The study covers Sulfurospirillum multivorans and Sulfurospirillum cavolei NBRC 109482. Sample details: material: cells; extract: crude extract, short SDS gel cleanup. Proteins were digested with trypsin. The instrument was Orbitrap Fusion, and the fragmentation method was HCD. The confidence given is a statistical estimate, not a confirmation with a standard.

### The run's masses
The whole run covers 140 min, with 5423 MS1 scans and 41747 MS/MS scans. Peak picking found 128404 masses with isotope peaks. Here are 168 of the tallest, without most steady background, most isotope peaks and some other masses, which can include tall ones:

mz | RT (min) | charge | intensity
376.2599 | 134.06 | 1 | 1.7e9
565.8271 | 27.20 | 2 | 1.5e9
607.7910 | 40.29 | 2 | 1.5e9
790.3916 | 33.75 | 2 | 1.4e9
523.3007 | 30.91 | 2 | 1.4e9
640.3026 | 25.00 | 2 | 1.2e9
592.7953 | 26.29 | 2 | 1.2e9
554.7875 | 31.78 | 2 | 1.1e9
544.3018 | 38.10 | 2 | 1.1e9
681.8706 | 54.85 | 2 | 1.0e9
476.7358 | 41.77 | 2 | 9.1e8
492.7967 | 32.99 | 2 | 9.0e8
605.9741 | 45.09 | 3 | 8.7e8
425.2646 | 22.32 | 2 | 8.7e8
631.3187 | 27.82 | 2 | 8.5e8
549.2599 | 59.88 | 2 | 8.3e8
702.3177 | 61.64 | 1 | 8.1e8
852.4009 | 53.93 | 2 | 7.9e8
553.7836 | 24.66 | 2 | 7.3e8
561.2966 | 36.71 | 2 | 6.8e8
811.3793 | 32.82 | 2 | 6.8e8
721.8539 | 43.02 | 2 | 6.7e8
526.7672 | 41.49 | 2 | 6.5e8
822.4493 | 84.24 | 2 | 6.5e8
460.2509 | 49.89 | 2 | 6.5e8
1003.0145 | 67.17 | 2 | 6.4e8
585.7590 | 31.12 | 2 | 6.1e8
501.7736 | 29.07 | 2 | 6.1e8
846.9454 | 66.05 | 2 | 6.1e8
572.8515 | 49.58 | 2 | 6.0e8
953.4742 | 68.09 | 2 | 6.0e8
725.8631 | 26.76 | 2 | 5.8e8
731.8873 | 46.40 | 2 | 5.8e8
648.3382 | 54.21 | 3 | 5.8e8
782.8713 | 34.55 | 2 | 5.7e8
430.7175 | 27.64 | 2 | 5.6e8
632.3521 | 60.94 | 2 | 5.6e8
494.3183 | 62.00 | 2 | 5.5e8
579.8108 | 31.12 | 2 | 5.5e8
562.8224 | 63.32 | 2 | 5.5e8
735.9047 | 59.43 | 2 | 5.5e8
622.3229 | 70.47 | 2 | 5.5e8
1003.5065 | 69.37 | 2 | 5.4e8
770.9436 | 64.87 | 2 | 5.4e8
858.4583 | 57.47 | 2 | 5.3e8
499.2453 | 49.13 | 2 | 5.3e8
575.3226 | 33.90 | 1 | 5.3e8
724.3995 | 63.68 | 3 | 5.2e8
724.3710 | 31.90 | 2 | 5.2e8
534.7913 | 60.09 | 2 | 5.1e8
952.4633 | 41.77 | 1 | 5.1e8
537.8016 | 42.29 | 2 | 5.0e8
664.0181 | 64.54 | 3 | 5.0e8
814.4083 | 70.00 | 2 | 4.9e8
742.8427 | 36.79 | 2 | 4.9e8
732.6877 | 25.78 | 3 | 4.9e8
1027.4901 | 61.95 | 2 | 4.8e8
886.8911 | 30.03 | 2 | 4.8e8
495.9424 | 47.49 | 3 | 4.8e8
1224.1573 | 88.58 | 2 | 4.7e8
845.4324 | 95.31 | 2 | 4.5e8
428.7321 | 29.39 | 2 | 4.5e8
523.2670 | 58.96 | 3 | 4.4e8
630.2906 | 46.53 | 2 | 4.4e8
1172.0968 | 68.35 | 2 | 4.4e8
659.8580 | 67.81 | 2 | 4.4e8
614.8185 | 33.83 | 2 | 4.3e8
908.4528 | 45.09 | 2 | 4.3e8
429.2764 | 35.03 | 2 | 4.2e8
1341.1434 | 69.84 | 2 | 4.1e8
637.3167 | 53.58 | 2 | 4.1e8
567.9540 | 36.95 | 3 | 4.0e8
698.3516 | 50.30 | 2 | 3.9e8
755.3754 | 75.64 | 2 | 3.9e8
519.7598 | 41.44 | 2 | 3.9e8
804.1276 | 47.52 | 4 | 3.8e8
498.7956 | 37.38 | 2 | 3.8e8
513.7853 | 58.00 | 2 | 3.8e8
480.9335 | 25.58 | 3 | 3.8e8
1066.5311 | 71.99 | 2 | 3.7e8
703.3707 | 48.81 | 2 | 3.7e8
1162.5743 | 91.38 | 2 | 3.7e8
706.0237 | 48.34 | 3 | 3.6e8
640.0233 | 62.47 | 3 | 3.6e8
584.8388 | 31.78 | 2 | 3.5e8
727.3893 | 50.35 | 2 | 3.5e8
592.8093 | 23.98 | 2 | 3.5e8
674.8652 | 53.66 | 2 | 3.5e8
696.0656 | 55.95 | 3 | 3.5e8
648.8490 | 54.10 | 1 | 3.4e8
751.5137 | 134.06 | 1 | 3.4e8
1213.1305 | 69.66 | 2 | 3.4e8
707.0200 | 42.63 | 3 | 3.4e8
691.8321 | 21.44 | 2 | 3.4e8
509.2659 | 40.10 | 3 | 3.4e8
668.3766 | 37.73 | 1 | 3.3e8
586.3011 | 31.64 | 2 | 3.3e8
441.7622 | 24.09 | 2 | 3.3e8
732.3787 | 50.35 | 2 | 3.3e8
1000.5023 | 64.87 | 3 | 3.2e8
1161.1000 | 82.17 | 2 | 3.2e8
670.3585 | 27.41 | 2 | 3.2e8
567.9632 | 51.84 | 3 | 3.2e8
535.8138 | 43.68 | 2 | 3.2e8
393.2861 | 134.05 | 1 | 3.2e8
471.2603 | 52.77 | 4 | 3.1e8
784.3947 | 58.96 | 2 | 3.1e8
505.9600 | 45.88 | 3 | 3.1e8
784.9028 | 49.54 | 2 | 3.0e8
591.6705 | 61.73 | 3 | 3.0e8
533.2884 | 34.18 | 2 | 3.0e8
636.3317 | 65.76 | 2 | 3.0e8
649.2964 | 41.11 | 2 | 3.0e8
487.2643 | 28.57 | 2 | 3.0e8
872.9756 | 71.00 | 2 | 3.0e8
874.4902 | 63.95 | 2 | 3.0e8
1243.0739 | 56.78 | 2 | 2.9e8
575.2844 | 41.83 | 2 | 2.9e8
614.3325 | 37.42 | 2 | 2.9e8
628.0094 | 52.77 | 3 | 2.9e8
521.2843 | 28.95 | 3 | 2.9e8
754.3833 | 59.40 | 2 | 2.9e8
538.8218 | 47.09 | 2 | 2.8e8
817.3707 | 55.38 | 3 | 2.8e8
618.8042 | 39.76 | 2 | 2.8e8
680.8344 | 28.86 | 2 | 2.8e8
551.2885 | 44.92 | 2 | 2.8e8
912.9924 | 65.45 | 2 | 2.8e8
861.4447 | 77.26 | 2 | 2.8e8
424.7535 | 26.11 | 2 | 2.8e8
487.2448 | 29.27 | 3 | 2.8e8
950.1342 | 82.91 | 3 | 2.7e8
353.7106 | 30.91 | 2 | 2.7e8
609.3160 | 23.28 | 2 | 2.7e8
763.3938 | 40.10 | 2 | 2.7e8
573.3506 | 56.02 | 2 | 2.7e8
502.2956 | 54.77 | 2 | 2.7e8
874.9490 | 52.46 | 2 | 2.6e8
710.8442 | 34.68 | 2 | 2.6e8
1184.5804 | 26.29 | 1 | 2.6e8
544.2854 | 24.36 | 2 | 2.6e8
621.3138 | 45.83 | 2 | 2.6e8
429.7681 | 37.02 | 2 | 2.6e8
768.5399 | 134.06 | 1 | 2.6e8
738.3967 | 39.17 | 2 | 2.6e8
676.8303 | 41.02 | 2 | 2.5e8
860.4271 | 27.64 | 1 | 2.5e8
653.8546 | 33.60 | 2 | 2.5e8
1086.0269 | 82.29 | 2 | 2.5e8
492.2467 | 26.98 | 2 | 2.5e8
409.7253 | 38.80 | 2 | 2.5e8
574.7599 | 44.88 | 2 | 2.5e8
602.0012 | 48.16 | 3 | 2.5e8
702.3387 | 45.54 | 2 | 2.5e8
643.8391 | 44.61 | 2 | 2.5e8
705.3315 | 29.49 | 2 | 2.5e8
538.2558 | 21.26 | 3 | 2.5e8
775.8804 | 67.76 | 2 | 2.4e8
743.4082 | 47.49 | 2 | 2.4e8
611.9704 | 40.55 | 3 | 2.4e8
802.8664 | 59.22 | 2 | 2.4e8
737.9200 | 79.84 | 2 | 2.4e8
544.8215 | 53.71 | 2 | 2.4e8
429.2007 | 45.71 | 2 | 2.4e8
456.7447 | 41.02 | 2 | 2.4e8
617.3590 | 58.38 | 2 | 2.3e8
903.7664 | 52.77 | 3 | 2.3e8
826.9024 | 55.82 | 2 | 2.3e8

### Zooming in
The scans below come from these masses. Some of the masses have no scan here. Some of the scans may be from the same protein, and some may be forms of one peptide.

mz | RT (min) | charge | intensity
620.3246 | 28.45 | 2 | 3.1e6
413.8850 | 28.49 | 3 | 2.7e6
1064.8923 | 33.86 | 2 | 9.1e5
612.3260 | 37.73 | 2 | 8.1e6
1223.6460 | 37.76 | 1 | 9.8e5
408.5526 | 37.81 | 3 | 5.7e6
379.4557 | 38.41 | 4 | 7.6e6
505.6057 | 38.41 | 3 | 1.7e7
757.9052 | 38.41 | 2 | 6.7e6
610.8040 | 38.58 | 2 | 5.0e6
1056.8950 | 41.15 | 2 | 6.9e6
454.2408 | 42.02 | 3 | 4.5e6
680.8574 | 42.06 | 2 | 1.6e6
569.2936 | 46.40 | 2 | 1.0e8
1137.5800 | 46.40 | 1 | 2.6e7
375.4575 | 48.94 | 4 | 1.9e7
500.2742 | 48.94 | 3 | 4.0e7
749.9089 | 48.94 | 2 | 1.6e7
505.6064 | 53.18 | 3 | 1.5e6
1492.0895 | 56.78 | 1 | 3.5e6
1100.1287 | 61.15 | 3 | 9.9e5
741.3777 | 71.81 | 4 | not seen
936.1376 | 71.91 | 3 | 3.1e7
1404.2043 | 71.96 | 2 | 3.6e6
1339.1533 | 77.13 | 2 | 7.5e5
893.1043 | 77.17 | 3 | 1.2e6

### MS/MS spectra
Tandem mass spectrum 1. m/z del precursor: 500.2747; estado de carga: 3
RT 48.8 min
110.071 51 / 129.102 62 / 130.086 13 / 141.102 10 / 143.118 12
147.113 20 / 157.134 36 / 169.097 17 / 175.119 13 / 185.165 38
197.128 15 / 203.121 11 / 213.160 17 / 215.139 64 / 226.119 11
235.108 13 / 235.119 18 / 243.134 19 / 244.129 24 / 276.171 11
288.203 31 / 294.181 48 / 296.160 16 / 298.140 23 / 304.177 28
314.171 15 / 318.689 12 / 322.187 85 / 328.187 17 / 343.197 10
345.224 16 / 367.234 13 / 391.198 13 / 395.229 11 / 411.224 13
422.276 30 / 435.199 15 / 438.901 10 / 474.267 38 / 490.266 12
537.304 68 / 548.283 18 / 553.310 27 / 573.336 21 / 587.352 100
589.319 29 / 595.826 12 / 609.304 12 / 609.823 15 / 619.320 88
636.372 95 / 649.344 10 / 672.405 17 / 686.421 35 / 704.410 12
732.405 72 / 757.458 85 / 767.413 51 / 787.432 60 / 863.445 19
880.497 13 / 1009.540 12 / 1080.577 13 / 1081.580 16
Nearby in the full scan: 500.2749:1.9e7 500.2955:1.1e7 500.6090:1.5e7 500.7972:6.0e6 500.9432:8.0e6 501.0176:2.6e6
Suggested sequence: AIHPAELMVDKFK
Posterior probability: 99%
Runners-up: n/a
Interpreted peaks: y1 147.113, y2 294.181, y3 422.276, y4 537.304, y5 636.372, y5^2 318.689, y6 767.413, y7 880.497, y8 1009.540, y9 1080.577, y10^2 589.319, y11^3 438.901, b3 322.187, b6 619.320, b7 732.405, b8 863.445, y1-18 129.102, y1-17 130.086, y2-18 276.171, b3-18 304.177, a2 157.134, a7 704.410, internal-PA-28 141.102, internal-PA 169.097, internal-EL-28 215.139, internal-HP 235.119, internal-EL 243.134, internal-DK 244.129, internal-AEL-18 296.160, internal-PAE 298.140, internal-AEL 314.171, internal-VDK 343.197, internal-DKF 391.198, internal-PAEL 411.224, internal-HPAE 435.199, internal-VDKF 490.266, imm H 110.071, y9 iso1 1081.580

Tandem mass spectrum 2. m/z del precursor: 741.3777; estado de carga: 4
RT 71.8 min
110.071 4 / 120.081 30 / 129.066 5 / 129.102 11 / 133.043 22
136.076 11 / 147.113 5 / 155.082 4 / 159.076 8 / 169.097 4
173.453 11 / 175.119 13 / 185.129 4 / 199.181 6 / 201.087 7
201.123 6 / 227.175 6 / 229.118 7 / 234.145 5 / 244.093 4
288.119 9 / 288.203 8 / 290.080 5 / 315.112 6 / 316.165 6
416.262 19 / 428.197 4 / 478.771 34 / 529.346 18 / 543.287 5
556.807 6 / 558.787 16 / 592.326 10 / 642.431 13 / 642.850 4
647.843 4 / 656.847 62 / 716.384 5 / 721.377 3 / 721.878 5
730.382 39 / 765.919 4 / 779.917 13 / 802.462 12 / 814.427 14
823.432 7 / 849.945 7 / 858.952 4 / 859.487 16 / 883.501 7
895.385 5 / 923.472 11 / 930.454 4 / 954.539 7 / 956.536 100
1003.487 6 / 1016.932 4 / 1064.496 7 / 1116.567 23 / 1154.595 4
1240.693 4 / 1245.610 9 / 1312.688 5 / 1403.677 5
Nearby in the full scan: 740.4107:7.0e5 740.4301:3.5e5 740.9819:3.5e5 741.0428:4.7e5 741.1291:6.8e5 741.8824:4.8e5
Suggested sequence: RKLENIEATGAEFVSAEC(+57.02)PGC(+57.02)LIQLR picked at isotope +1
Posterior probability: 99%
Runners-up: n/a
Interpreted peaks: y1 175.119, y2 288.203, y3 416.262, y4 529.346, y5 642.431, y6 802.462, y7 859.487, y8 956.536, y8^2 478.771, y9 1116.567, y9^2 558.787, y10 1245.610, y12 1403.677, b7 883.501, b8 954.539, b10^2 556.807, b11^2 592.326, b12 1312.688, b12^2 656.847, b13^2 730.382, b14^2 779.917, b15^2 823.432, b16^2 858.952, b17^2 923.472, b18^2 1003.487, b12-18^2 647.843, b13-18^2 721.377, b15-18^2 814.427, b16-18^2 849.945, internal-GA 129.066, internal-PG 155.082, internal-TG 159.076, internal-LI-28 199.181, internal-EA 201.087, internal-LI 227.175, internal-EN 244.093, internal-SAE 288.119, internal-EC(+57.02) 290.080, internal-C(+57.02)PG 315.112, internal-PGC(+57.02)L 428.197, imm F 120.081, imm C(cam) 133.043, b13-18^2 iso1 721.878

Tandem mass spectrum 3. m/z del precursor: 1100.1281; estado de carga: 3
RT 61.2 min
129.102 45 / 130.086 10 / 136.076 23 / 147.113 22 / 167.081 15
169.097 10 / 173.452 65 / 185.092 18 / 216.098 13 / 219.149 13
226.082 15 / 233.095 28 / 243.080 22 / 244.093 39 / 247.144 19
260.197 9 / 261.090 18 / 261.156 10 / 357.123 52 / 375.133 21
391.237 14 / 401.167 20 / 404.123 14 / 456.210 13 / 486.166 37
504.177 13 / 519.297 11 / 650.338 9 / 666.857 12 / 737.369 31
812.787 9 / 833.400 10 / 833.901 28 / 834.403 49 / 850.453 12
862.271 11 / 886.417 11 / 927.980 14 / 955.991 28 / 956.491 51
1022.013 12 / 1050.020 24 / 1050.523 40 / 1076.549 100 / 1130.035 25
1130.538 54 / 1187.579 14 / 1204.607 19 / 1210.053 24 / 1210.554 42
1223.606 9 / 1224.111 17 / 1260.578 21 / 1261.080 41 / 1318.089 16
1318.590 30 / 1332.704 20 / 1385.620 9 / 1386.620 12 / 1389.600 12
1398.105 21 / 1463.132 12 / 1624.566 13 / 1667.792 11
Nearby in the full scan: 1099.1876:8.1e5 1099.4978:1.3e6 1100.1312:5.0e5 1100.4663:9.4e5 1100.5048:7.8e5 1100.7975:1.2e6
Suggested sequence: EMNEC(+57.02)DTC(+57.02)C(+57.02)GMGGSYTIKQPEISMQMLK
Posterior probability: 99%
Runners-up: n/a
Interpreted peaks: y1 147.113, y2 260.197, y3 391.237, y4 519.297, y5 650.338, y6 737.369, y7 850.453, y9 1076.549, y10 1204.607, y11 1332.704, y11^2 666.857, y17^2 955.991, y19^2 1050.020, y20^2 1130.035, y21^2 1210.053, y22^2 1260.578, y23^2 1318.089, y24^2 1398.105, b2 261.090, b3 375.133, b4 504.177, y1-18 129.102, y1-17 130.086, y10-17 1187.579, y24-17^2 1389.600, b2-18 243.080, b3-18 357.123, b4-18 486.166, b7-18 862.271, a2 233.095, internal-NE-28 216.098, internal-NE-18 226.082, internal-NE 244.093, internal-NEC(+57.02) 404.123, imm Y 136.076, y17^2 iso1 956.491, y19^2 iso1 1050.523, y20^2 iso1 1130.538, y21^2 iso1 1210.554, y22^2 iso1 1261.080, y23^2 iso1 1318.590

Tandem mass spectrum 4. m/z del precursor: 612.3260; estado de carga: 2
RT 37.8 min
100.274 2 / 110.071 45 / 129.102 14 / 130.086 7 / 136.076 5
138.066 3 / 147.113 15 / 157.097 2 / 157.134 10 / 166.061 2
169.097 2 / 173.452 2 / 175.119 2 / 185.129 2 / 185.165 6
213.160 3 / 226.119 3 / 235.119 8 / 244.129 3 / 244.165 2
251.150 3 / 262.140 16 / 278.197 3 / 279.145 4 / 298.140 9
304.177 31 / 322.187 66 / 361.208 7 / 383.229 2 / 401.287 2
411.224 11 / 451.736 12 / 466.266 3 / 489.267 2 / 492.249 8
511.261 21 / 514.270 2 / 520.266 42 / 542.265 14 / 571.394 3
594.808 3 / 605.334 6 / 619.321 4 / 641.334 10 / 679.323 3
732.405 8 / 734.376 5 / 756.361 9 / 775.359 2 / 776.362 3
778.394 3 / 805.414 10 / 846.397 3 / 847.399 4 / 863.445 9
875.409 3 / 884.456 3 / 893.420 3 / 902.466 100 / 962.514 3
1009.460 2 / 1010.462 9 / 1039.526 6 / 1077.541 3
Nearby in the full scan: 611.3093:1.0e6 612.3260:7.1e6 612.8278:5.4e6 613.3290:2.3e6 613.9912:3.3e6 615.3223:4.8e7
Compared with scan 1, this peptide measures about 275.16 Da lighter. Recurring here: scan 1's b3, b6, b7, b8 and y1. Shifted by that mass: that scan's y4 to 262.140 (y2 here), y5 to 361.208 (y3 here), y6 to 492.249 (y4 here), y7 to 605.334 (y5 here), y8 to 734.376 (y6 here).
Suggested sequence: AIHPAELMVDK
Posterior probability: 99%
Runners-up: n/a
Interpreted peaks: y1 147.113, y2 262.140, y3 361.208, y4 492.249, y5 605.334, y6 734.376, y7 805.414, y8 902.466, y8^2 451.736, y9 1039.526, y9^2 520.266, b2 185.129, b3 322.187, b6 619.321, b7 732.405, b8 863.445, b9 962.514, b10 1077.541, y1-18 129.102, y1-17 130.086, y2-18 244.129, y8-18 884.456, y9-18^2 511.261, b3-18 304.177, a2 157.134, internal-PA 169.097, internal-HP 235.119, internal-IH 251.150, internal-PAE 298.140, internal-PAEL 411.224, internal-PAELM 542.265, internal-PAELMV 641.334, imm H 110.071

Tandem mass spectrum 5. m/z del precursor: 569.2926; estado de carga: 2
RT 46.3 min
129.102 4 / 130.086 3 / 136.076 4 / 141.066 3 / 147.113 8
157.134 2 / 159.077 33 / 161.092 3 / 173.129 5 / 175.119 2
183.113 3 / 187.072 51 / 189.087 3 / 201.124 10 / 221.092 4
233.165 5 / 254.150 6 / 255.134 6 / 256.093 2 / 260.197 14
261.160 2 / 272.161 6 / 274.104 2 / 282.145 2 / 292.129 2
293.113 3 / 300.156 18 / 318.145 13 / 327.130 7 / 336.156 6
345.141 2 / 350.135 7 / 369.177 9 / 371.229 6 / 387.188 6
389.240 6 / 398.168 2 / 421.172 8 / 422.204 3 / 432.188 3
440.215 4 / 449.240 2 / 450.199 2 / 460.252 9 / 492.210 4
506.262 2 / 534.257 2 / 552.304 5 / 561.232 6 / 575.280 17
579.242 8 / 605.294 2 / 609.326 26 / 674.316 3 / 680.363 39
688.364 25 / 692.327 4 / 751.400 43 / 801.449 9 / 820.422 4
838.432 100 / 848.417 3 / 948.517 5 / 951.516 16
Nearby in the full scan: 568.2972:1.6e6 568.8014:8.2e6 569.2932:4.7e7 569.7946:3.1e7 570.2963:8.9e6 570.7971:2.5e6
Suggested sequence: DALSAAGYEIK
Posterior probability: 99%
Runners-up: n/a
Interpreted peaks: y1 147.113, y2 260.197, y3 389.240, y4 552.304, y5 609.326, y6 680.363, y7 751.400, y8 838.432, y9 951.516, b2 187.072, b3 300.156, b4 387.188, y1-18 129.102, y1-17 130.086, y3-18 371.229, y8-18 820.422, b3-18 282.145, b4-18 369.177, b5-18 440.215, a2 159.077, a3 272.161, internal-LS-28 173.129, internal-LS-18 183.113, internal-LS 201.124, internal-GY 221.092, internal-AGY 292.129, internal-YE 293.113, internal-GYE 350.135, internal-AGYE 421.172, imm Y 136.076

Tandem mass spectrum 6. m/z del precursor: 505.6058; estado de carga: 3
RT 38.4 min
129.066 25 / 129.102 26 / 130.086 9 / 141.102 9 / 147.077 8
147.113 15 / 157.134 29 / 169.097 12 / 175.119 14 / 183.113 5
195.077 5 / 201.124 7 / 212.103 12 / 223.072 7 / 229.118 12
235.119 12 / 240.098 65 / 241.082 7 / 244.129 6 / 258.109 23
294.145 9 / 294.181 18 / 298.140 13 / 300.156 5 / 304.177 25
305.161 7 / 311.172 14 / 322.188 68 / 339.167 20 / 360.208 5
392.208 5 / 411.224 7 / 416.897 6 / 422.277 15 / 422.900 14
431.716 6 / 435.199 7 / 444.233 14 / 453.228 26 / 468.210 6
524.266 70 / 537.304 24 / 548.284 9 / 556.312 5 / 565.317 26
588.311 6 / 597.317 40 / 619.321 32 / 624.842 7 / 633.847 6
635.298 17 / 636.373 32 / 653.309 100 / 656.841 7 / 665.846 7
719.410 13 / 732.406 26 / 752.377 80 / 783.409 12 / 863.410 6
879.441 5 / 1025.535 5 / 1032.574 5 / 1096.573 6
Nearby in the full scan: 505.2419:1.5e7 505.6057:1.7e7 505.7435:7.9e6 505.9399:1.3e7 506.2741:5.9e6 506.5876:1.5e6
Against scan 1, the neutral mass is about 15.99 Da heavier. Shared peaks include that scan's b3, b6, b7, y1, y2, y3, y4 and y5. Shifted by that mass, divided by the ion's charge: scan 1's b8 to 879.441, y6 to 783.409, y8 to 1025.535, y9 to 1096.573, y10^2 to 597.317.
Suggested sequence: AIHPAELM(+15.99)VDKFK
Posterior probability: 99%
Runners-up: n/a
Interpreted peaks: y1 147.113, y2 294.181, y3 422.277, y4 537.304, y5 636.373, y6 783.409, y6^2 392.208, y8 1025.535, y9 1096.573, y10^2 597.317, y11^2 665.846, y11^3 444.233, b3 322.188, b6 619.321, b7 732.406, b8 879.441, y1-18 129.102, y1-17 130.086, y6-64 719.410, y6-64^2 360.208, y9-64 1032.574, y10-64^2 565.317, y10-18^2 588.311, y11-64^2 633.847, y11-18^2 656.841, b3-18 304.177, a2 157.134, internal-PAE 298.140, internal-PAEL 411.224, internal-HPAE 435.199

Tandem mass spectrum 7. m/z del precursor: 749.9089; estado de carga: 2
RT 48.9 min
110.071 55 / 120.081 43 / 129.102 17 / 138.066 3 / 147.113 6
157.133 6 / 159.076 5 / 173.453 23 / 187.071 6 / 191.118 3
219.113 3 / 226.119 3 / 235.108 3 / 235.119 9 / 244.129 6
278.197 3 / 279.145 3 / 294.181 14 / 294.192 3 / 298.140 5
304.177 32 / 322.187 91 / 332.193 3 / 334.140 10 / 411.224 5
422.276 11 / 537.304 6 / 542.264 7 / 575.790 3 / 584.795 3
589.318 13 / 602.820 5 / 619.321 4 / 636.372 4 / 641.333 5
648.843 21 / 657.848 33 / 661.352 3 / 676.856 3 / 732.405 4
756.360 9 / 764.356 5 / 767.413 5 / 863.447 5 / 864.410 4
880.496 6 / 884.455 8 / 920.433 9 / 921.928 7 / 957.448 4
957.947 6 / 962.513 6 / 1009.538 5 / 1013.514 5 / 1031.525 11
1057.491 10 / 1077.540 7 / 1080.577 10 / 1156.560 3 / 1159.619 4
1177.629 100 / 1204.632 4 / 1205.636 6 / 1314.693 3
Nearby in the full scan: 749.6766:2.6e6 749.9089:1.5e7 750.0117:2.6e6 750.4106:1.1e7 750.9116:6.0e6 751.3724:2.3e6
The same neutral mass as scan 1, at another charge and at about the same time. Recurring here: scan 1's y3, y4, y5, y6, y7, y8, y9 and y10^2.
Suggested sequence: AIHPAELMVDKFK
Posterior probability: 99%
Runners-up: n/a
Interpreted peaks: y1 147.113, y2 294.181, y3 422.276, y4 537.304, y5 636.372, y6 767.413, y7 880.496, y8 1009.538, y9 1080.577, y10 1177.629, y10^2 589.318, y11 1314.693, y11^2 657.848, b3 322.187, b6 619.321, b7 732.405, b8 863.447, b9 962.513, b10 1077.540, b11 1205.636, b12^2 676.856, y1-18 129.102, y10-18 1159.619, y11-18^2 648.843, b3-18 304.177, a2 157.133, a3 294.192, internal-HP 235.119, internal-DK 244.129, internal-PAE 298.140, internal-PAEL 411.224, internal-PAELM 542.264, internal-PAELMV 641.333, imm H 110.071, imm F 120.081

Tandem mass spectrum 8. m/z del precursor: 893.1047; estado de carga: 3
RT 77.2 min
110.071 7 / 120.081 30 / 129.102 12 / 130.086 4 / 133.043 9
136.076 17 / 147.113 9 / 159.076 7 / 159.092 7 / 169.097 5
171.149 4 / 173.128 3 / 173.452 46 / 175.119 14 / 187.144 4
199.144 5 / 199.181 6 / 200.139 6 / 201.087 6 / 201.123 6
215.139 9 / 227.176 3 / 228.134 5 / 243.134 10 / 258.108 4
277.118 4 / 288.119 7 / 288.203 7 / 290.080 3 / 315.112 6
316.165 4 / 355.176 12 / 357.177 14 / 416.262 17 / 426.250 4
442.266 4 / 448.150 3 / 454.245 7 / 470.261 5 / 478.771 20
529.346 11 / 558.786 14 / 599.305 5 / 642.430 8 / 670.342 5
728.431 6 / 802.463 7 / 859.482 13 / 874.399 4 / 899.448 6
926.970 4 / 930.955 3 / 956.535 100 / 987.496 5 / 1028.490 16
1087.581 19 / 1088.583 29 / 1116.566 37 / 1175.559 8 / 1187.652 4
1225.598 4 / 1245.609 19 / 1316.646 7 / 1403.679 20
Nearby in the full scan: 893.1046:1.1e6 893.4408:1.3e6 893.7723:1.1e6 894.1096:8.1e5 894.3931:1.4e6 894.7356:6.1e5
Suggested sequence: LENIEATGAEFVSAEC(+57.02)PGC(+57.02)LIQLR
Posterior probability: 99%
Runners-up: n/a
Interpreted peaks: y1 175.119, y2 288.203, y3 416.262, y4 529.346, y5 642.430, y6 802.463, y7 859.482, y8 956.535, y8^2 478.771, y9 1116.566, y9^2 558.786, y10 1245.609, y11 1316.646, y12 1403.679, b2 243.134, b3 357.177, b4 470.261, b5 599.305, b6 670.342, b9 899.448, b10 1028.490, b11 1175.559, a2 215.139, a4 442.266, internal-TG 159.076, internal-LI-28 199.181, internal-NI-28 200.139, internal-EA 201.087, internal-LI 227.176, internal-NI 228.134, internal-GAE 258.108, internal-EF 277.118, internal-SAE 288.119, internal-EC(+57.02) 290.080, internal-C(+57.02)PG 315.112, internal-SAEC(+57.02) 448.150, imm F 120.081, imm C(cam) 133.043

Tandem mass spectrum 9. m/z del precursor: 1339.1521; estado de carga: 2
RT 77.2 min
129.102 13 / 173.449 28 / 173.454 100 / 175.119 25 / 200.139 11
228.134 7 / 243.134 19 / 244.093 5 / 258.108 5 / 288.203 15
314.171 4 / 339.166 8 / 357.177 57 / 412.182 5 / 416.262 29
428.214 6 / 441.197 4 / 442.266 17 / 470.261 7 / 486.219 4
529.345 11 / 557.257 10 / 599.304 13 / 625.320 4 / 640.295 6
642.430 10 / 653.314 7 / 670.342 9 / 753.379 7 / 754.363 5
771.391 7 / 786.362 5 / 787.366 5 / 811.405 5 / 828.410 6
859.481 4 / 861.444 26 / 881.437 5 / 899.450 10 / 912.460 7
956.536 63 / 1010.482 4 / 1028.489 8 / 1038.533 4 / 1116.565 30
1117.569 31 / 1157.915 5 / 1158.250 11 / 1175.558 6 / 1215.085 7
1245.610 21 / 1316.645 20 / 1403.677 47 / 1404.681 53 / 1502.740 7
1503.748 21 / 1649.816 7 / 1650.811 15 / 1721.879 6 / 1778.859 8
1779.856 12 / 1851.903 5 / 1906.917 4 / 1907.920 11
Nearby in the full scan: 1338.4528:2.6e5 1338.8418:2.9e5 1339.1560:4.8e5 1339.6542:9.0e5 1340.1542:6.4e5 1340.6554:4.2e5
Same neutral mass as scan 8, at another charge and at about the same time. Recurring here: scan 8's y4, y5, y7, y8, y9, y10, y11 and y12.
Suggested sequence: LENIEATGAEFVSAEC(+57.02)PGC(+57.02)LIQLR
Posterior probability: 99%
Runners-up: n/a
Interpreted peaks: y1 175.119, y2 288.203, y3 416.262, y4 529.345, y5 642.430, y7 859.481, y8 956.536, y9 1116.565, y10 1245.610, y11 1316.645, y12 1403.677, y13 1502.740, y14 1649.816, y15 1778.859, y17 1906.917, b2 243.134, b3 357.177, b4 470.261, b5 599.304, b6 670.342, b7 771.391, b8 828.410, b9 899.450, b10 1028.489, b11 1175.558, b3-18 339.166, b6-17 653.314, b7-18 753.379, b7-17 754.363, b9-18 881.437, b10-18 1010.482, a4 442.266, internal-NI-28 200.139, internal-NI 228.134, internal-EN 244.093, internal-GAE 258.108, internal-IEA 314.171, internal-NIEA 428.214, internal-ENIE 486.219, y9 iso1 1117.569, y12 iso1 1404.681, y15 iso1 1779.856

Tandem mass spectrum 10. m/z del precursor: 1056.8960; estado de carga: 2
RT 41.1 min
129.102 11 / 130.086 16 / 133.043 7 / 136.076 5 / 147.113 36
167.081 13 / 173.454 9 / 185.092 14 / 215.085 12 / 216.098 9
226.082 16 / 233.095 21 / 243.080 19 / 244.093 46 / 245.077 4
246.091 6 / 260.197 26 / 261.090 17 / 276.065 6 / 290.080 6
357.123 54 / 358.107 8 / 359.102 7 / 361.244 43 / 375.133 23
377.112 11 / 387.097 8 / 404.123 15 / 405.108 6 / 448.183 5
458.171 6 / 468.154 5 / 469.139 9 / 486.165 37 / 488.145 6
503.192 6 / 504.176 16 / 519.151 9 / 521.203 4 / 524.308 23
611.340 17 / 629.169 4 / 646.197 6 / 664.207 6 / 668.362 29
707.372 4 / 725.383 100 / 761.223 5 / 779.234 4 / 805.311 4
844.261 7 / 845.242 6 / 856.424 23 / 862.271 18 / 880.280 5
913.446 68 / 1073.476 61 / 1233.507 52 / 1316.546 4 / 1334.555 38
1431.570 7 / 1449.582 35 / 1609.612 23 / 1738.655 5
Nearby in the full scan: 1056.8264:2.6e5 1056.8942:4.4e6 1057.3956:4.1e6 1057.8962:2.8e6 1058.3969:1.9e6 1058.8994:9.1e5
Against scan 3, the neutral mass is about 1185.59 Da lighter. The peaks in common include that scan's b2, b3, b4, y1 and y2. Shifted by that mass, divided by the ion's charge: scan 3's y24^2 to 805.311 (y14^2 here).
Suggested sequence: EMNEC(+57.02)DTC(+57.02)C(+57.02)GMGGSYTIK
Posterior probability: 99%
Runners-up: n/a
Interpreted peaks: y1 147.113, y2 260.197, y3 361.244, y4 524.308, y5 611.340, y6 668.362, y7 725.383, y8 856.424, y9 913.446, y10 1073.476, y11 1233.507, y12 1334.555, y13 1449.582, y14 1609.612, y14^2 805.311, y15 1738.655, b2 261.090, b3 375.133, b4 504.176, b5 664.207, b6 779.234, b7 880.280, y1-18 129.102, y1-17 130.086, y7-18 707.372, y12-18 1316.546, y13-18 1431.570, b2-18 243.080, b3-18 357.123, b3-17 358.107, b4-18 486.165, b5-18 646.197, b6-18 761.223, b7-18 862.271, a2 233.095, internal-NE-28 216.098, internal-NE-18 226.082, internal-NE 244.093, internal-MN 246.091, internal-C(+57.02)D 276.065, internal-EC(+57.02) 290.080, internal-C(+57.02)DT-18 359.102, internal-C(+57.02)DT 377.112, internal-EC(+57.02)D-18 387.097, internal-NEC(+57.02) 404.123, internal-EC(+57.02)D 405.108, internal-NEC(+57.02)D 519.151, imm C(cam) 133.043, imm Y 136.076

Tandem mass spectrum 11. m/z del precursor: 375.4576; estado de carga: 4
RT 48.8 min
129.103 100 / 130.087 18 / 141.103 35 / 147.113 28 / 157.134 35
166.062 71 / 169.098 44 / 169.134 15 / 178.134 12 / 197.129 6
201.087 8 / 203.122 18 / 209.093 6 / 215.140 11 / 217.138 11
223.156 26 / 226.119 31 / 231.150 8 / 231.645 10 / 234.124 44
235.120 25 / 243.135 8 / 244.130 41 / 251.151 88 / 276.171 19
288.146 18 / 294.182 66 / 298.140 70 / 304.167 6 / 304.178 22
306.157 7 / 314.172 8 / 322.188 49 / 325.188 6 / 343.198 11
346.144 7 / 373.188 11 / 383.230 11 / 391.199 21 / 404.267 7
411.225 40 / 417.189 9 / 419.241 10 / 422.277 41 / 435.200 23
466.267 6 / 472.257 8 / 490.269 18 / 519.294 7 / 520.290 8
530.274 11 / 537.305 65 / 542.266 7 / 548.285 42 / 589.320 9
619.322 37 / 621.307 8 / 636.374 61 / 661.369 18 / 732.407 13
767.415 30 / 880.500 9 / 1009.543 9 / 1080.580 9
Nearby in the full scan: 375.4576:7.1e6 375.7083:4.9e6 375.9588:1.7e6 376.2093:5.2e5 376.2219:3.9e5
The same neutral mass as scan 1, in a different charge state and at about the same time. Recurring here: scan 1's y3, y4, y5, y6, y7, y8, y9 and y10^2.
Suggested sequence: AIHPAELMVDKFK
Posterior probability: 99%
Runners-up: n/a
Interpreted peaks: y1 147.113, y2 294.182, y3 422.277, y4 537.305, y5 636.374, y6 767.415, y7 880.500, y8 1009.543, y9 1080.580, y10^2 589.320, b3 322.188, b4 419.241, b6 619.322, b7 732.407, y1-18 129.103, y1-17 130.087, y2-18 276.171, y3-18 404.267, y4-18 519.294, b3-18 304.178, b10-18^2 530.274, a2 157.134, internal-PAE 298.140, internal-HPA 306.157, internal-AEL 314.172, internal-VDK 343.198, internal-MVD 346.144, internal-DKF 391.199, internal-PAEL 411.225, internal-HPAE 435.200, internal-VDKF 490.269, internal-PAELM 542.266

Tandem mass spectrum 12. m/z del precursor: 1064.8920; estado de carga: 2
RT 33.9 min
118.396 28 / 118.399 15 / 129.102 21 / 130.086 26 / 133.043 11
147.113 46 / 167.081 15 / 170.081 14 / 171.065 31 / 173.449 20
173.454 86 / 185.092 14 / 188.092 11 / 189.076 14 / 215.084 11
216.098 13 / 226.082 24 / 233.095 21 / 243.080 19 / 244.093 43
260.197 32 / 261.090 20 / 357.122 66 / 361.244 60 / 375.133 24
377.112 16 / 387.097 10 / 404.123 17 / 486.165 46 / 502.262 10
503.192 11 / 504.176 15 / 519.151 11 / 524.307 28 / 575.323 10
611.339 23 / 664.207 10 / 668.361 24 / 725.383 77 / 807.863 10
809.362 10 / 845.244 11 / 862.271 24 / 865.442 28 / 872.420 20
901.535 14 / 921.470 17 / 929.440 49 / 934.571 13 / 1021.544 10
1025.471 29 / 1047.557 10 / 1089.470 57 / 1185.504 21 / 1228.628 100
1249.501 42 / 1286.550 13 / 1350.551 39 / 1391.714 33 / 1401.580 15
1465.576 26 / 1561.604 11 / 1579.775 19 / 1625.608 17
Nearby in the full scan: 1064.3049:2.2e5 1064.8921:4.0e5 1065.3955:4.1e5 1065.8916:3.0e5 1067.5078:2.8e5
Compared with scan 10, the neutral mass is about 15.99 Da heavier. Recurring here: that scan's b5, y1, y2, y3, y4, y5, y6 and y7. Shifted by that mass: scan 10's y8 to 872.420, y9 to 929.440, y10 to 1089.470, y11 to 1249.501, y12 to 1350.551.
Suggested sequence: EMNEC(+57.02)DTC(+57.02)C(+57.02)GM(+15.99)GGSYTIK
Posterior probability: 99%
Runners-up: n/a
Interpreted peaks: y1 147.113, y2 260.197, y3 361.244, y4 524.307, y5 611.339, y6 668.361, y7 725.383, y8 872.420, y9 929.440, y10 1089.470, y11 1249.501, y12 1350.551, y13 1465.576, y14 1625.608, b2 261.090, b3 375.133, b4 504.176, b5 664.207, y1-18 129.102, y1-17 130.086, y9-64 865.442, y10-64 1025.471, y11-64 1185.504, y12-64 1286.550, y13-64 1401.580, y14-64 1561.604, b2-18 243.080, b3-18 357.122, b4-18 486.165, b7-18 862.271, a2 233.095, internal-NE-28 216.098, internal-NE-18 226.082, internal-NE 244.093, internal-C(+57.02)DT 377.112, internal-NEC(+57.02) 404.123, internal-NEC(+57.02)D 519.151, imm C(cam) 133.043

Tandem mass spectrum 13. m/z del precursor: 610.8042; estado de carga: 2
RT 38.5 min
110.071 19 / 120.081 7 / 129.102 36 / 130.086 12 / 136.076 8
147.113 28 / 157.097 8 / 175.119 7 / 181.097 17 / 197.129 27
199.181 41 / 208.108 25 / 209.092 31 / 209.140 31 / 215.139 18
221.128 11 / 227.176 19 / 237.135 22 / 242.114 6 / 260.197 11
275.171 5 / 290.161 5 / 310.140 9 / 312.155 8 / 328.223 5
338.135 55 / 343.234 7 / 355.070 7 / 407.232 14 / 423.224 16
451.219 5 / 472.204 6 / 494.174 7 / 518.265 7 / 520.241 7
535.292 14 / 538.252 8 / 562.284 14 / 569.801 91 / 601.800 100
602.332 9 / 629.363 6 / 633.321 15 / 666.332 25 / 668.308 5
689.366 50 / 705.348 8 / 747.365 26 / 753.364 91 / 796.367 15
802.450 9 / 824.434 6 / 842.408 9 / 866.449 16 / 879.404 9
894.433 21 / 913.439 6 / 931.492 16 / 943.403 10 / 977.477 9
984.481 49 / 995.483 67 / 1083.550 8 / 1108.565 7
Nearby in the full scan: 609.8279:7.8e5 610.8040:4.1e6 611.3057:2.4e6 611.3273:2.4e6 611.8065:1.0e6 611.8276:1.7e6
Suggested sequence: QPEISMQM(+15.99)LK
Posterior probability: 99%
Runners-up: n/a
Interpreted peaks: y1 147.113, y2 260.197, y3 407.232, y4 535.292, y5 666.332, y6 753.364, y7 866.449, y8 995.483, y1-18 129.102, y1-17 130.086, y3-64 343.234, y4-17 518.265, y5-64 602.332, y6-64 689.366, y7-64 802.450, y8-64 931.492, y8-18 977.477, b2-18 208.108, b2-17 209.092, b3-17 338.135, b4-17 451.219, b5-17 538.252, b6-18 668.308, b7-18 796.367, b8-18 943.403, precursor-18^2 601.800, internal-SMQM(+15.99) 494.174

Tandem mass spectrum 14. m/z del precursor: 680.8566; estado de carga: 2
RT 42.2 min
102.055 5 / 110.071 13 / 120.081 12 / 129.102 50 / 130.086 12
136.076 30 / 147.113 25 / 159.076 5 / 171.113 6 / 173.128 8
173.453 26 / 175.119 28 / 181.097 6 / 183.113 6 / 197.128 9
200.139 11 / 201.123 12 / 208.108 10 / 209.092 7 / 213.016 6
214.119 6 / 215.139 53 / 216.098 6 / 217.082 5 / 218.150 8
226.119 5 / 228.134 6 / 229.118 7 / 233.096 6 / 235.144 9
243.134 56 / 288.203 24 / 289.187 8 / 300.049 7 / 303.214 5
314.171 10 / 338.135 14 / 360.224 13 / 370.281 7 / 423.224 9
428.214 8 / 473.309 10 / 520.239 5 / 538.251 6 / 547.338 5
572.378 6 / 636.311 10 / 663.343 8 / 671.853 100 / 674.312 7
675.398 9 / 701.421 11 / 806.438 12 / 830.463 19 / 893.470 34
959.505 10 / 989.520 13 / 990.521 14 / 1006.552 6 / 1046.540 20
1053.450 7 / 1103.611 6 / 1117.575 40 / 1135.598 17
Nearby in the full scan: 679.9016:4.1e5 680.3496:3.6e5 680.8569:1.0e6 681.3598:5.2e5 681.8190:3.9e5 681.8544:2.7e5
Against scan 13, the neutral mass is about 140.10 Da heavier. Moved by the same mass: that scan's y3 to 547.338 (y4 here), y4 to 675.398 (y5 here), y5 to 806.438 (y6 here), y6 to 893.470 (y7 here), y7 to 1006.552 (y8 here).
Suggested sequence: QPEISMQMLKR
Posterior probability: 99%
Runners-up: n/a
Interpreted peaks: y1 175.119, y2 303.214, y4 547.338, y5 675.398, y6 806.438, y7 893.470, y8 1006.552, y9 1135.598, b2 226.119, y8-17 989.520, b2-18 208.108, b2-17 209.092, b3-17 338.135, b5-17 538.251, precursor-18^2 671.853, imm E 102.055, y8-17 iso1 990.521
Another precursor seems to contribute: LEASEEEVIAAAK, charge 2, m/z 680.35; its peaks: y1 147.113, y2 218.150, b2 243.134, y3 289.187, b3 314.171, y4 360.224, y5 473.309, y6 572.378, y7 701.421, y8 830.463, y9 959.505, y10 1046.540, y11 1117.575

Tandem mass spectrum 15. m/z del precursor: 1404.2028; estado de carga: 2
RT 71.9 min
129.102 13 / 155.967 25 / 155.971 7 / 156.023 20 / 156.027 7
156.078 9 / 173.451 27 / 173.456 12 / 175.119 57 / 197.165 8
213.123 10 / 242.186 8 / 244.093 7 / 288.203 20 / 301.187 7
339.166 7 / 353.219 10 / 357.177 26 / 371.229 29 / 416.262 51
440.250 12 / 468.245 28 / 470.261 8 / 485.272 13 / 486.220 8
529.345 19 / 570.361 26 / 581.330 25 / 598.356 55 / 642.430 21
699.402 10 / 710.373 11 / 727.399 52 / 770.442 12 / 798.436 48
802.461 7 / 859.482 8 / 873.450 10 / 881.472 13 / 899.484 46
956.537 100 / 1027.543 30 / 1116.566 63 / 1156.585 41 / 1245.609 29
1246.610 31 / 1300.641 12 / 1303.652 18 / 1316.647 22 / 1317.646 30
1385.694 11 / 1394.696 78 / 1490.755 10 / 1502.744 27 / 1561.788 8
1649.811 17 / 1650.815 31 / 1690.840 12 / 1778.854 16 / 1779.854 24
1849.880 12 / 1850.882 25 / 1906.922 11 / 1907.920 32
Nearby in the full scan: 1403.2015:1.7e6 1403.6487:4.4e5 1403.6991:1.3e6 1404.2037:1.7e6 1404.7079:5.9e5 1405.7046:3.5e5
Suggested sequence: KLENIEATGAEFVSAEC(+57.02)PGC(+57.02)LIQLR picked at isotope +2
Posterior probability: 99%
Runners-up: n/a
Interpreted peaks: y1 175.119, y2 288.203, y3 416.262, y4 529.345, y5 642.430, y6 802.461, y7 859.482, y8 956.537, y9 1116.566, y10 1245.609, y11 1316.647, y13 1502.744, y14 1649.811, y15 1778.854, y17 1906.922, b2 242.186, b3 371.229, b4 485.272, b5 598.356, b6 727.399, b7 798.436, b8 899.484, b10 1027.543, b11 1156.585, b12 1303.652, b17 1849.880, b3-18 353.219, b4-17 468.245, b5-17 581.330, b6-17 710.373, b8-18 881.472, b13-17 1385.694, a5 570.361, a6 699.402, a7 770.442, precursor-17^2 1394.696, internal-EN 244.093, internal-LEN-18 339.166, internal-LEN 357.177, internal-LENI 470.261, internal-ENIE 486.220, y10 iso1 1246.610, y11 iso1 1317.646, y14 iso1 1650.815, y15 iso1 1779.854, b17 iso1 1850.882, y17 iso1 1907.920

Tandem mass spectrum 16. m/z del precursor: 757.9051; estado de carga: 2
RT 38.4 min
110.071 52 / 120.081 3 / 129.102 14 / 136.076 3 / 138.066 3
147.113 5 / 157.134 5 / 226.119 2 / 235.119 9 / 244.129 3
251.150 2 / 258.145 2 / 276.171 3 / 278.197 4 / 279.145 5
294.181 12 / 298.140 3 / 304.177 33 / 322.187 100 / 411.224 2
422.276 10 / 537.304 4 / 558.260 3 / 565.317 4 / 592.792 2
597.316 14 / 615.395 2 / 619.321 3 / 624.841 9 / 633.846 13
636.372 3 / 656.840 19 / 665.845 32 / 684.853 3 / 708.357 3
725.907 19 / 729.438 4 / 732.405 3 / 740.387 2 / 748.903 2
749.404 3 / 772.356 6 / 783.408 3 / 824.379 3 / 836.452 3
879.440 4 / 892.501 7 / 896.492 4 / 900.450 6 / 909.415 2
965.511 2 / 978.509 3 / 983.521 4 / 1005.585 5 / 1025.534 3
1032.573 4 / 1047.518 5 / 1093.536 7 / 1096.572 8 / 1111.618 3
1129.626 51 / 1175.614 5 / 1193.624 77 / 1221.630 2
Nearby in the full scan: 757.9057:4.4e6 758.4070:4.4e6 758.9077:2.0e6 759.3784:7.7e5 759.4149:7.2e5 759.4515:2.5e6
The same neutral mass as scan 6, in a different charge state and at about the same time. Shared peaks include that scan's y3, y4, y5, y6, y8, y9, y10^2 and y11^2.
Suggested sequence: AIHPAELM(+15.99)VDKFK
Posterior probability: 99%
Runners-up: n/a
Interpreted peaks: y1 147.113, y2 294.181, y3 422.276, y4 537.304, y5 636.372, y6 783.408, y7 896.492, y8 1025.534, y9 1096.572, y10 1193.624, y10^2 597.316, y11^2 665.845, b3 322.187, b6 619.321, b7 732.405, b8 879.440, b9 978.509, b10 1093.536, b11 1221.630, b12^2 684.853, y1-18 129.102, y2-18 276.171, y9-64 1032.573, y10-64 1129.626, y10-18 1175.614, y10-64^2 565.317, y11-64^2 633.846, y11-18^2 656.840, b3-18 304.177, a2 157.134, precursor-64^2 725.907, precursor-18^2 748.903, internal-HP 235.119, internal-DK 244.129, internal-IH 251.150, internal-PAE 298.140, internal-PAEL 411.224, internal-PAELM(+15.99) 558.260, imm H 110.071, imm F 120.081, precursor-18^2 iso1 749.404

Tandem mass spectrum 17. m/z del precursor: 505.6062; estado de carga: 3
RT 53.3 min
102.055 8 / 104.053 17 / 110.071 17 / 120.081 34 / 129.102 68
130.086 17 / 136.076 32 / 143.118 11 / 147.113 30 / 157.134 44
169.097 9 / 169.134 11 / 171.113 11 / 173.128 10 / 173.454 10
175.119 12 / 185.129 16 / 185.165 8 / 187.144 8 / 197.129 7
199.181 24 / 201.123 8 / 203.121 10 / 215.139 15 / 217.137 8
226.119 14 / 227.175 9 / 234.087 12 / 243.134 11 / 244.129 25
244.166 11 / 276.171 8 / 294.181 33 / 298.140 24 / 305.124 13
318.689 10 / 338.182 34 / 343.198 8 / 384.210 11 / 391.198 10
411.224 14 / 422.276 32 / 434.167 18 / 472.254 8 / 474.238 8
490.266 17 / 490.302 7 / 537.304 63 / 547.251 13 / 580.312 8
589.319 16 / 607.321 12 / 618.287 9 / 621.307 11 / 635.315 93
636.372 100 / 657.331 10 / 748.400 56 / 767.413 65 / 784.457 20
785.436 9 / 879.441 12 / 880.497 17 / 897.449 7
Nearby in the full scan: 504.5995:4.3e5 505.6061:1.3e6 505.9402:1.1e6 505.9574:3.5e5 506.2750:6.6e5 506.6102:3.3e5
Same neutral mass as scan 16, at another charge, but 15 min later. A modification may sit on another residue here, which would move the fragments between the two sites. Shared peaks include scan 16's b8, y1, y2, y3, y4 and y5.
Suggested sequence: AIH(+15.99)PAELMVDKFK
Posterior probability: 99%
Runners-up: n/a
Interpreted peaks: y1 147.113, y2 294.181, y3 422.276, y4 537.304, y5 636.372, y5^2 318.689, y6 767.413, y6^2 384.210, y7 880.497, y10^2 589.319, b2 185.129, b3 338.182, b6 635.315, b7 748.400, b8 879.441, y1-18 129.102, y1-17 130.086, y2-18 276.171, y10-18^2 580.312, y11-17^2 657.331, a2 157.134, a6 607.321, internal-PA 169.097, internal-EL-28 215.139, internal-EL 243.134, internal-DK 244.129, internal-PAE 298.140, internal-VDK 343.198, internal-DKF 391.198, internal-PAEL 411.224, internal-MVDK 474.238, internal-VDKF 490.266, imm E 102.055, imm M 104.053, imm H 110.071, imm F 120.081

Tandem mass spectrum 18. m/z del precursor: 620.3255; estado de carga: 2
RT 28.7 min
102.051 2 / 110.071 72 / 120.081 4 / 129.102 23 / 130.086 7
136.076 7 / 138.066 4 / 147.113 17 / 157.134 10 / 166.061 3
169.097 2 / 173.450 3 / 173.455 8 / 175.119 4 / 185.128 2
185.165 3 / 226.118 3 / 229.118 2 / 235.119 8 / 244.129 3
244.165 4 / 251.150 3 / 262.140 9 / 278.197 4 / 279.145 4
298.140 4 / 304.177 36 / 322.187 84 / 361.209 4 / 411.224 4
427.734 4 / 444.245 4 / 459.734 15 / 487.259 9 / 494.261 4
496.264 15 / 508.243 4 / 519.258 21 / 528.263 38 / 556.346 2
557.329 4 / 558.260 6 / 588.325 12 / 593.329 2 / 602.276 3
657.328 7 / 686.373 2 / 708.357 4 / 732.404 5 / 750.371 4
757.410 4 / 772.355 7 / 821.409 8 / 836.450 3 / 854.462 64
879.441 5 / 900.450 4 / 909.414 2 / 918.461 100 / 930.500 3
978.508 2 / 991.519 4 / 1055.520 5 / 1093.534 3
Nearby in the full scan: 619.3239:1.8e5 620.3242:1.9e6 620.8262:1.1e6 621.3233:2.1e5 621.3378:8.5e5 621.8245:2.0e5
Relative to scan 4, the neutral mass is about 16.00 Da heavier. The peaks in common include that scan's b2, b3, b7, y1, y2 and y3. Moved by the same mass: that scan's b8 to 879.441, b9 to 978.508, b10 to 1093.534, y4 to 508.243, y6 to 750.371.
Suggested sequence: AIHPAELM(+15.99)VDK
Posterior probability: 99%
Runners-up: n/a
Interpreted peaks: y1 147.113, y2 262.140, y3 361.209, y4 508.243, y6 750.371, y7 821.409, y8 918.461, y8^2 459.734, y9 1055.520, y9^2 528.263, b2 185.128, b3 322.187, b7 732.404, b8 879.441, b9 978.508, b10 1093.534, y1-18 129.102, y1-17 130.086, y2-18 244.129, y4-64 444.245, y5-64 557.329, y6-64 686.373, y7-64 757.410, y8-64 854.462, y8-18 900.450, y8-64^2 427.734, y9-64 991.519, y9-64^2 496.264, y9-18^2 519.258, b3-18 304.177, a2 157.134, precursor-64^2 588.325, internal-PA 169.097, internal-HP 235.119, internal-IH 251.150, internal-PAE 298.140, internal-PAEL 411.224, internal-PAELM(+15.99) 558.260, internal-PAELM(+15.99)V 657.328, imm H 110.071

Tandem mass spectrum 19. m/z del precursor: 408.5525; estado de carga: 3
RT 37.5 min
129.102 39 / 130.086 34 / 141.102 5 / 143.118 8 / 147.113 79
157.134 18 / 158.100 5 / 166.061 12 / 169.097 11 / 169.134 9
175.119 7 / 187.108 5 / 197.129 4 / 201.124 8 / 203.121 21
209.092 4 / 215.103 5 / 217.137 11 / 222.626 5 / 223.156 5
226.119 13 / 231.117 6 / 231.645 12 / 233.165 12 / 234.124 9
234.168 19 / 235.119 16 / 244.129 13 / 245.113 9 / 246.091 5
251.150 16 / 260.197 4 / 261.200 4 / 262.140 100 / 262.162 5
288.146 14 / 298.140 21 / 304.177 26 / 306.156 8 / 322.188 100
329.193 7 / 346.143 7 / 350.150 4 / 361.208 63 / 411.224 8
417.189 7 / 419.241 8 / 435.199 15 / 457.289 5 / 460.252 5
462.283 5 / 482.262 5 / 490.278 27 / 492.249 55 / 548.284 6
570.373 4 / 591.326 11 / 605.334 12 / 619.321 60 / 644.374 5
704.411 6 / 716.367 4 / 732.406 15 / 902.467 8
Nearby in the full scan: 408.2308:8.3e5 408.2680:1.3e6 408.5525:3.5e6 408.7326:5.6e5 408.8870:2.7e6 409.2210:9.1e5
The same neutral mass as scan 4, in a different charge state and at about the same time. The peaks in common include scan 4's b6, b7, y1, y2, y3, y4, y5 and y8.
Suggested sequence: AIHPAELMVDK
Posterior probability: 99%
Runners-up: n/a
Interpreted peaks: y1 147.113, y2 262.140, y3 361.208, y4 492.249, y5 605.334, y8 902.467, b3 322.188, b4 419.241, b5 490.278, b6 619.321, b7 732.406, y1-18 129.102, y1-17 130.086, y2-18 244.129, y2-17 245.113, y6-18 716.367, b3-18 304.177, a2 157.134, a5 462.283, a6 591.326, a7 704.411, internal-PA-28 141.102, internal-PA 169.097, internal-VD-28 187.108, internal-MV-28 203.121, internal-VD 215.103, internal-IH-28 223.156, internal-MV 231.117, internal-HP 235.119, internal-IH 251.150, internal-PAE 298.140, internal-HPA 306.156, internal-MVD 346.143, internal-PAEL 411.224, internal-HPAE 435.199

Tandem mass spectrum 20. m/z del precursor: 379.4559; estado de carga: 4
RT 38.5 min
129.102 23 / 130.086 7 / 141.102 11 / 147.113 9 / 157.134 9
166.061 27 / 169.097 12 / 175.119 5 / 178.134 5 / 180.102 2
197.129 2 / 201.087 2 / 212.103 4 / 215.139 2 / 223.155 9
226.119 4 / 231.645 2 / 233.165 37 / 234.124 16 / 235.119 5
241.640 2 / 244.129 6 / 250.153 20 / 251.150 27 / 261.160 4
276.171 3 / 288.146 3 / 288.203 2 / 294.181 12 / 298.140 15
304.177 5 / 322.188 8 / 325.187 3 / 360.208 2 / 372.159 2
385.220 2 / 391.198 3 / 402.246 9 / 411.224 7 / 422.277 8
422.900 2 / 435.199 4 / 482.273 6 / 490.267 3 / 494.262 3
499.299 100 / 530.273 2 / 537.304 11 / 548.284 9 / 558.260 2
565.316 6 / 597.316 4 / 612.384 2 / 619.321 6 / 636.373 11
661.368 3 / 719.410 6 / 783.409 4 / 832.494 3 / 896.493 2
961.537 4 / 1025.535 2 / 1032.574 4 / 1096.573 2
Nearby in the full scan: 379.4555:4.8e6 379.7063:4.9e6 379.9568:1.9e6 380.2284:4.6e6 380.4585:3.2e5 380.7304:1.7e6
The same neutral mass as scan 6, at another charge and at about the same time. The peaks in common include scan 6's y2, y3, y4, y5, y6, y8, y9 and y10^2.
Suggested sequence: AIHPAELM(+15.99)VDKFK
Posterior probability: 99%
Runners-up: n/a
Interpreted peaks: y1 147.113, y2 294.181, y3 422.277, y4 537.304, y5 636.373, y6 783.409, y7 896.493, y8 1025.535, y9 1096.573, y10^2 597.316, b3 322.188, b6 619.321, y1-18 129.102, y1-17 130.086, y2-18 276.171, y6-64 719.410, y7-64 832.494, y8-64 961.537, y9-64 1032.574, y10-64^2 565.316, b3-18 304.177, a2 157.134

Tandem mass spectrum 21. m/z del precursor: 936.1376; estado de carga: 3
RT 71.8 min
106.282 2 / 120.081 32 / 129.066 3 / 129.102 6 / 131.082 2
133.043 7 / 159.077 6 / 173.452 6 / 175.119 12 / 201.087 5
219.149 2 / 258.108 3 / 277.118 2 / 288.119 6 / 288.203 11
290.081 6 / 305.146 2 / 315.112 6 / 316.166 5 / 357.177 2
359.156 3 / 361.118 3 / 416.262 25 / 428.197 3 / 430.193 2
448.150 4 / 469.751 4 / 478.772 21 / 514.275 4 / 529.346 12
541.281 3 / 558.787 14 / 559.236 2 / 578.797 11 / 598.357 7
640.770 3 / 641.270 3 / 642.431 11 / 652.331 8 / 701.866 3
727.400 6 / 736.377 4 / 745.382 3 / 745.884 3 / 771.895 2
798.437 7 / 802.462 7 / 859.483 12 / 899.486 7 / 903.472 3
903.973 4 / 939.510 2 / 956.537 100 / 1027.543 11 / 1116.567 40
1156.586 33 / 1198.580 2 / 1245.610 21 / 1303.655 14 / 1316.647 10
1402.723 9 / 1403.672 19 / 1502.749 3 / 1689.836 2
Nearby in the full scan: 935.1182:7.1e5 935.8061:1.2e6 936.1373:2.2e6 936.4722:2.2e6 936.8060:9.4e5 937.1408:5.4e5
Suggested sequence: KLENIEATGAEFVSAEC(+57.02)PGC(+57.02)LIQLR picked at isotope +1
Posterior probability: 99%
Runners-up: n/a
Interpreted peaks: y1 175.119, y2 288.203, y3 416.262, y4 529.346, y5 642.431, y6 802.462, y7 859.483, y8 956.537, y8^2 478.772, y9 1116.567, y9^2 558.787, y10 1245.610, y11 1316.647, y12 1403.672, y13 1502.749, b5 598.357, b6 727.400, b7 798.437, b8 899.486, b10 1027.543, b10^2 514.275, b11 1156.586, b11^2 578.797, b12 1303.655, b12^2 652.331, b13 1402.723, b13^2 701.866, b14^2 745.382, b16 1689.836, y8-17 939.510, b9-18^2 469.751, b14-18^2 736.377, b15-18^2 771.895, internal-GA 129.066, internal-TG-28 131.082, internal-TG 159.077, internal-EA 201.087, internal-GAE 258.108, internal-EF 277.118, internal-SAE 288.119, internal-EC(+57.02) 290.081, internal-C(+57.02)PG 315.112, internal-LEN 357.177, internal-EATG 359.156, internal-AEC(+57.02) 361.118, internal-PGC(+57.02)L 428.197, internal-SAEC(+57.02) 448.150, internal-PGC(+57.02)LI 541.281, imm F 120.081, imm C(cam) 133.043, b14^2 iso1 745.884

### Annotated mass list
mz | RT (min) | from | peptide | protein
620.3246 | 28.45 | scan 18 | AIHPAELM(+15.99)VDK | Oxidoreductase, YkgE/YkgF-like (A0AA86ALB8)
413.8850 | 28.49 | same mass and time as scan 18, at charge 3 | AIHPAELM(+15.99)VDK | Oxidoreductase, YkgE/YkgF-like (A0AA86ALB8)
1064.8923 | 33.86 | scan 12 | EMNEC(+57.02)DTC(+57.02)C(+57.02)GM(+15.99)GGSYTIK | Oxidoreductase, YkgE/YkgF-like (A0AA86ALB8)
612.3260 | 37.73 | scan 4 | AIHPAELMVDK | Oxidoreductase, YkgE/YkgF-like (A0AA86ALB8)
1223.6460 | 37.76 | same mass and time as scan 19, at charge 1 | AIHPAELMVDK | Oxidoreductase, YkgE/YkgF-like (A0AA86ALB8)
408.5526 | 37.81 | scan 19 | AIHPAELMVDK | Oxidoreductase, YkgE/YkgF-like (A0AA86ALB8)
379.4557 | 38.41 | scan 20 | AIHPAELM(+15.99)VDKFK | Oxidoreductase, YkgE/YkgF-like (A0AA86ALB8)
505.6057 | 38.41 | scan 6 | AIHPAELM(+15.99)VDKFK | Oxidoreductase, YkgE/YkgF-like (A0AA86ALB8)
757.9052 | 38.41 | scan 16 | AIHPAELM(+15.99)VDKFK | Oxidoreductase, YkgE/YkgF-like (A0AA86ALB8)
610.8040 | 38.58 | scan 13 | QPEISMQM(+15.99)LK | Oxidoreductase, YkgE/YkgF-like (A0AA86ALB8)
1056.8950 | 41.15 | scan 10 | EMNEC(+57.02)DTC(+57.02)C(+57.02)GMGGSYTIK | Oxidoreductase, YkgE/YkgF-like (A0AA86ALB8)
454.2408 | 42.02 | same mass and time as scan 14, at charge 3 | QPEISMQMLKR | Oxidoreductase, YkgE/YkgF-like (A0AA86ALB8)
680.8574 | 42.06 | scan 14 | QPEISMQMLKR | Oxidoreductase, YkgE/YkgF-like (A0AA86ALB8)
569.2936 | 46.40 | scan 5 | DALSAAGYEIK | Oxidoreductase, YkgE/YkgF-like (A0AA86ALB8)
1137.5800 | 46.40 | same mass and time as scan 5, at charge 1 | DALSAAGYEIK | Oxidoreductase, YkgE/YkgF-like (A0AA86ALB8)
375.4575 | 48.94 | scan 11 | AIHPAELMVDKFK | Oxidoreductase, YkgE/YkgF-like (A0AA86ALB8)
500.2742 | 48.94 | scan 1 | AIHPAELMVDKFK | Oxidoreductase, YkgE/YkgF-like (A0AA86ALB8)
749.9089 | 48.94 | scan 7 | AIHPAELMVDKFK | Oxidoreductase, YkgE/YkgF-like (A0AA86ALB8)
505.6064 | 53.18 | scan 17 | AIH(+15.99)PAELMVDKFK | Oxidoreductase, YkgE/YkgF-like (A0AA86ALB8)
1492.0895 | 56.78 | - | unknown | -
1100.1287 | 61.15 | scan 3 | EMNEC(+57.02)DTC(+57.02)C(+57.02)GMGGSYTIKQPEISMQMLK | Oxidoreductase, YkgE/YkgF-like (A0AA86ALB8)
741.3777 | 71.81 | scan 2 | RKLENIEATGAEFVSAEC(+57.02)PGC(+57.02)LIQLR picked at isotope +1 | Oxidoreductase, YkgE/YkgF-like (A0AA86ALB8)
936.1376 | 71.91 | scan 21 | KLENIEATGAEFVSAEC(+57.02)PGC(+57.02)LIQLR picked at isotope +1 | Oxidoreductase, YkgE/YkgF-like (A0AA86ALB8)
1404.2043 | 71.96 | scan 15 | KLENIEATGAEFVSAEC(+57.02)PGC(+57.02)LIQLR picked at isotope +2 | Oxidoreductase, YkgE/YkgF-like (A0AA86ALB8)
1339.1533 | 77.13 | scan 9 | LENIEATGAEFVSAEC(+57.02)PGC(+57.02)LIQLR | Oxidoreductase, YkgE/YkgF-like (A0AA86ALB8)
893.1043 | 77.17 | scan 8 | LENIEATGAEFVSAEC(+57.02)PGC(+57.02)LIQLR | Oxidoreductase, YkgE/YkgF-like (A0AA86ALB8)

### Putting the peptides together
- Scans 1, 2, 3, 4, 5, 6, 7, 8, 9, 10, 11, 12, 13, 14, 15, 16, 17, 18, 19, 20 and 21: 10 peptides of Oxidoreductase, YkgE/YkgF-like (SMUL_1318, A0AA86ALB8). These scans cover residues 620-684 and 696-708 of its 708 residues.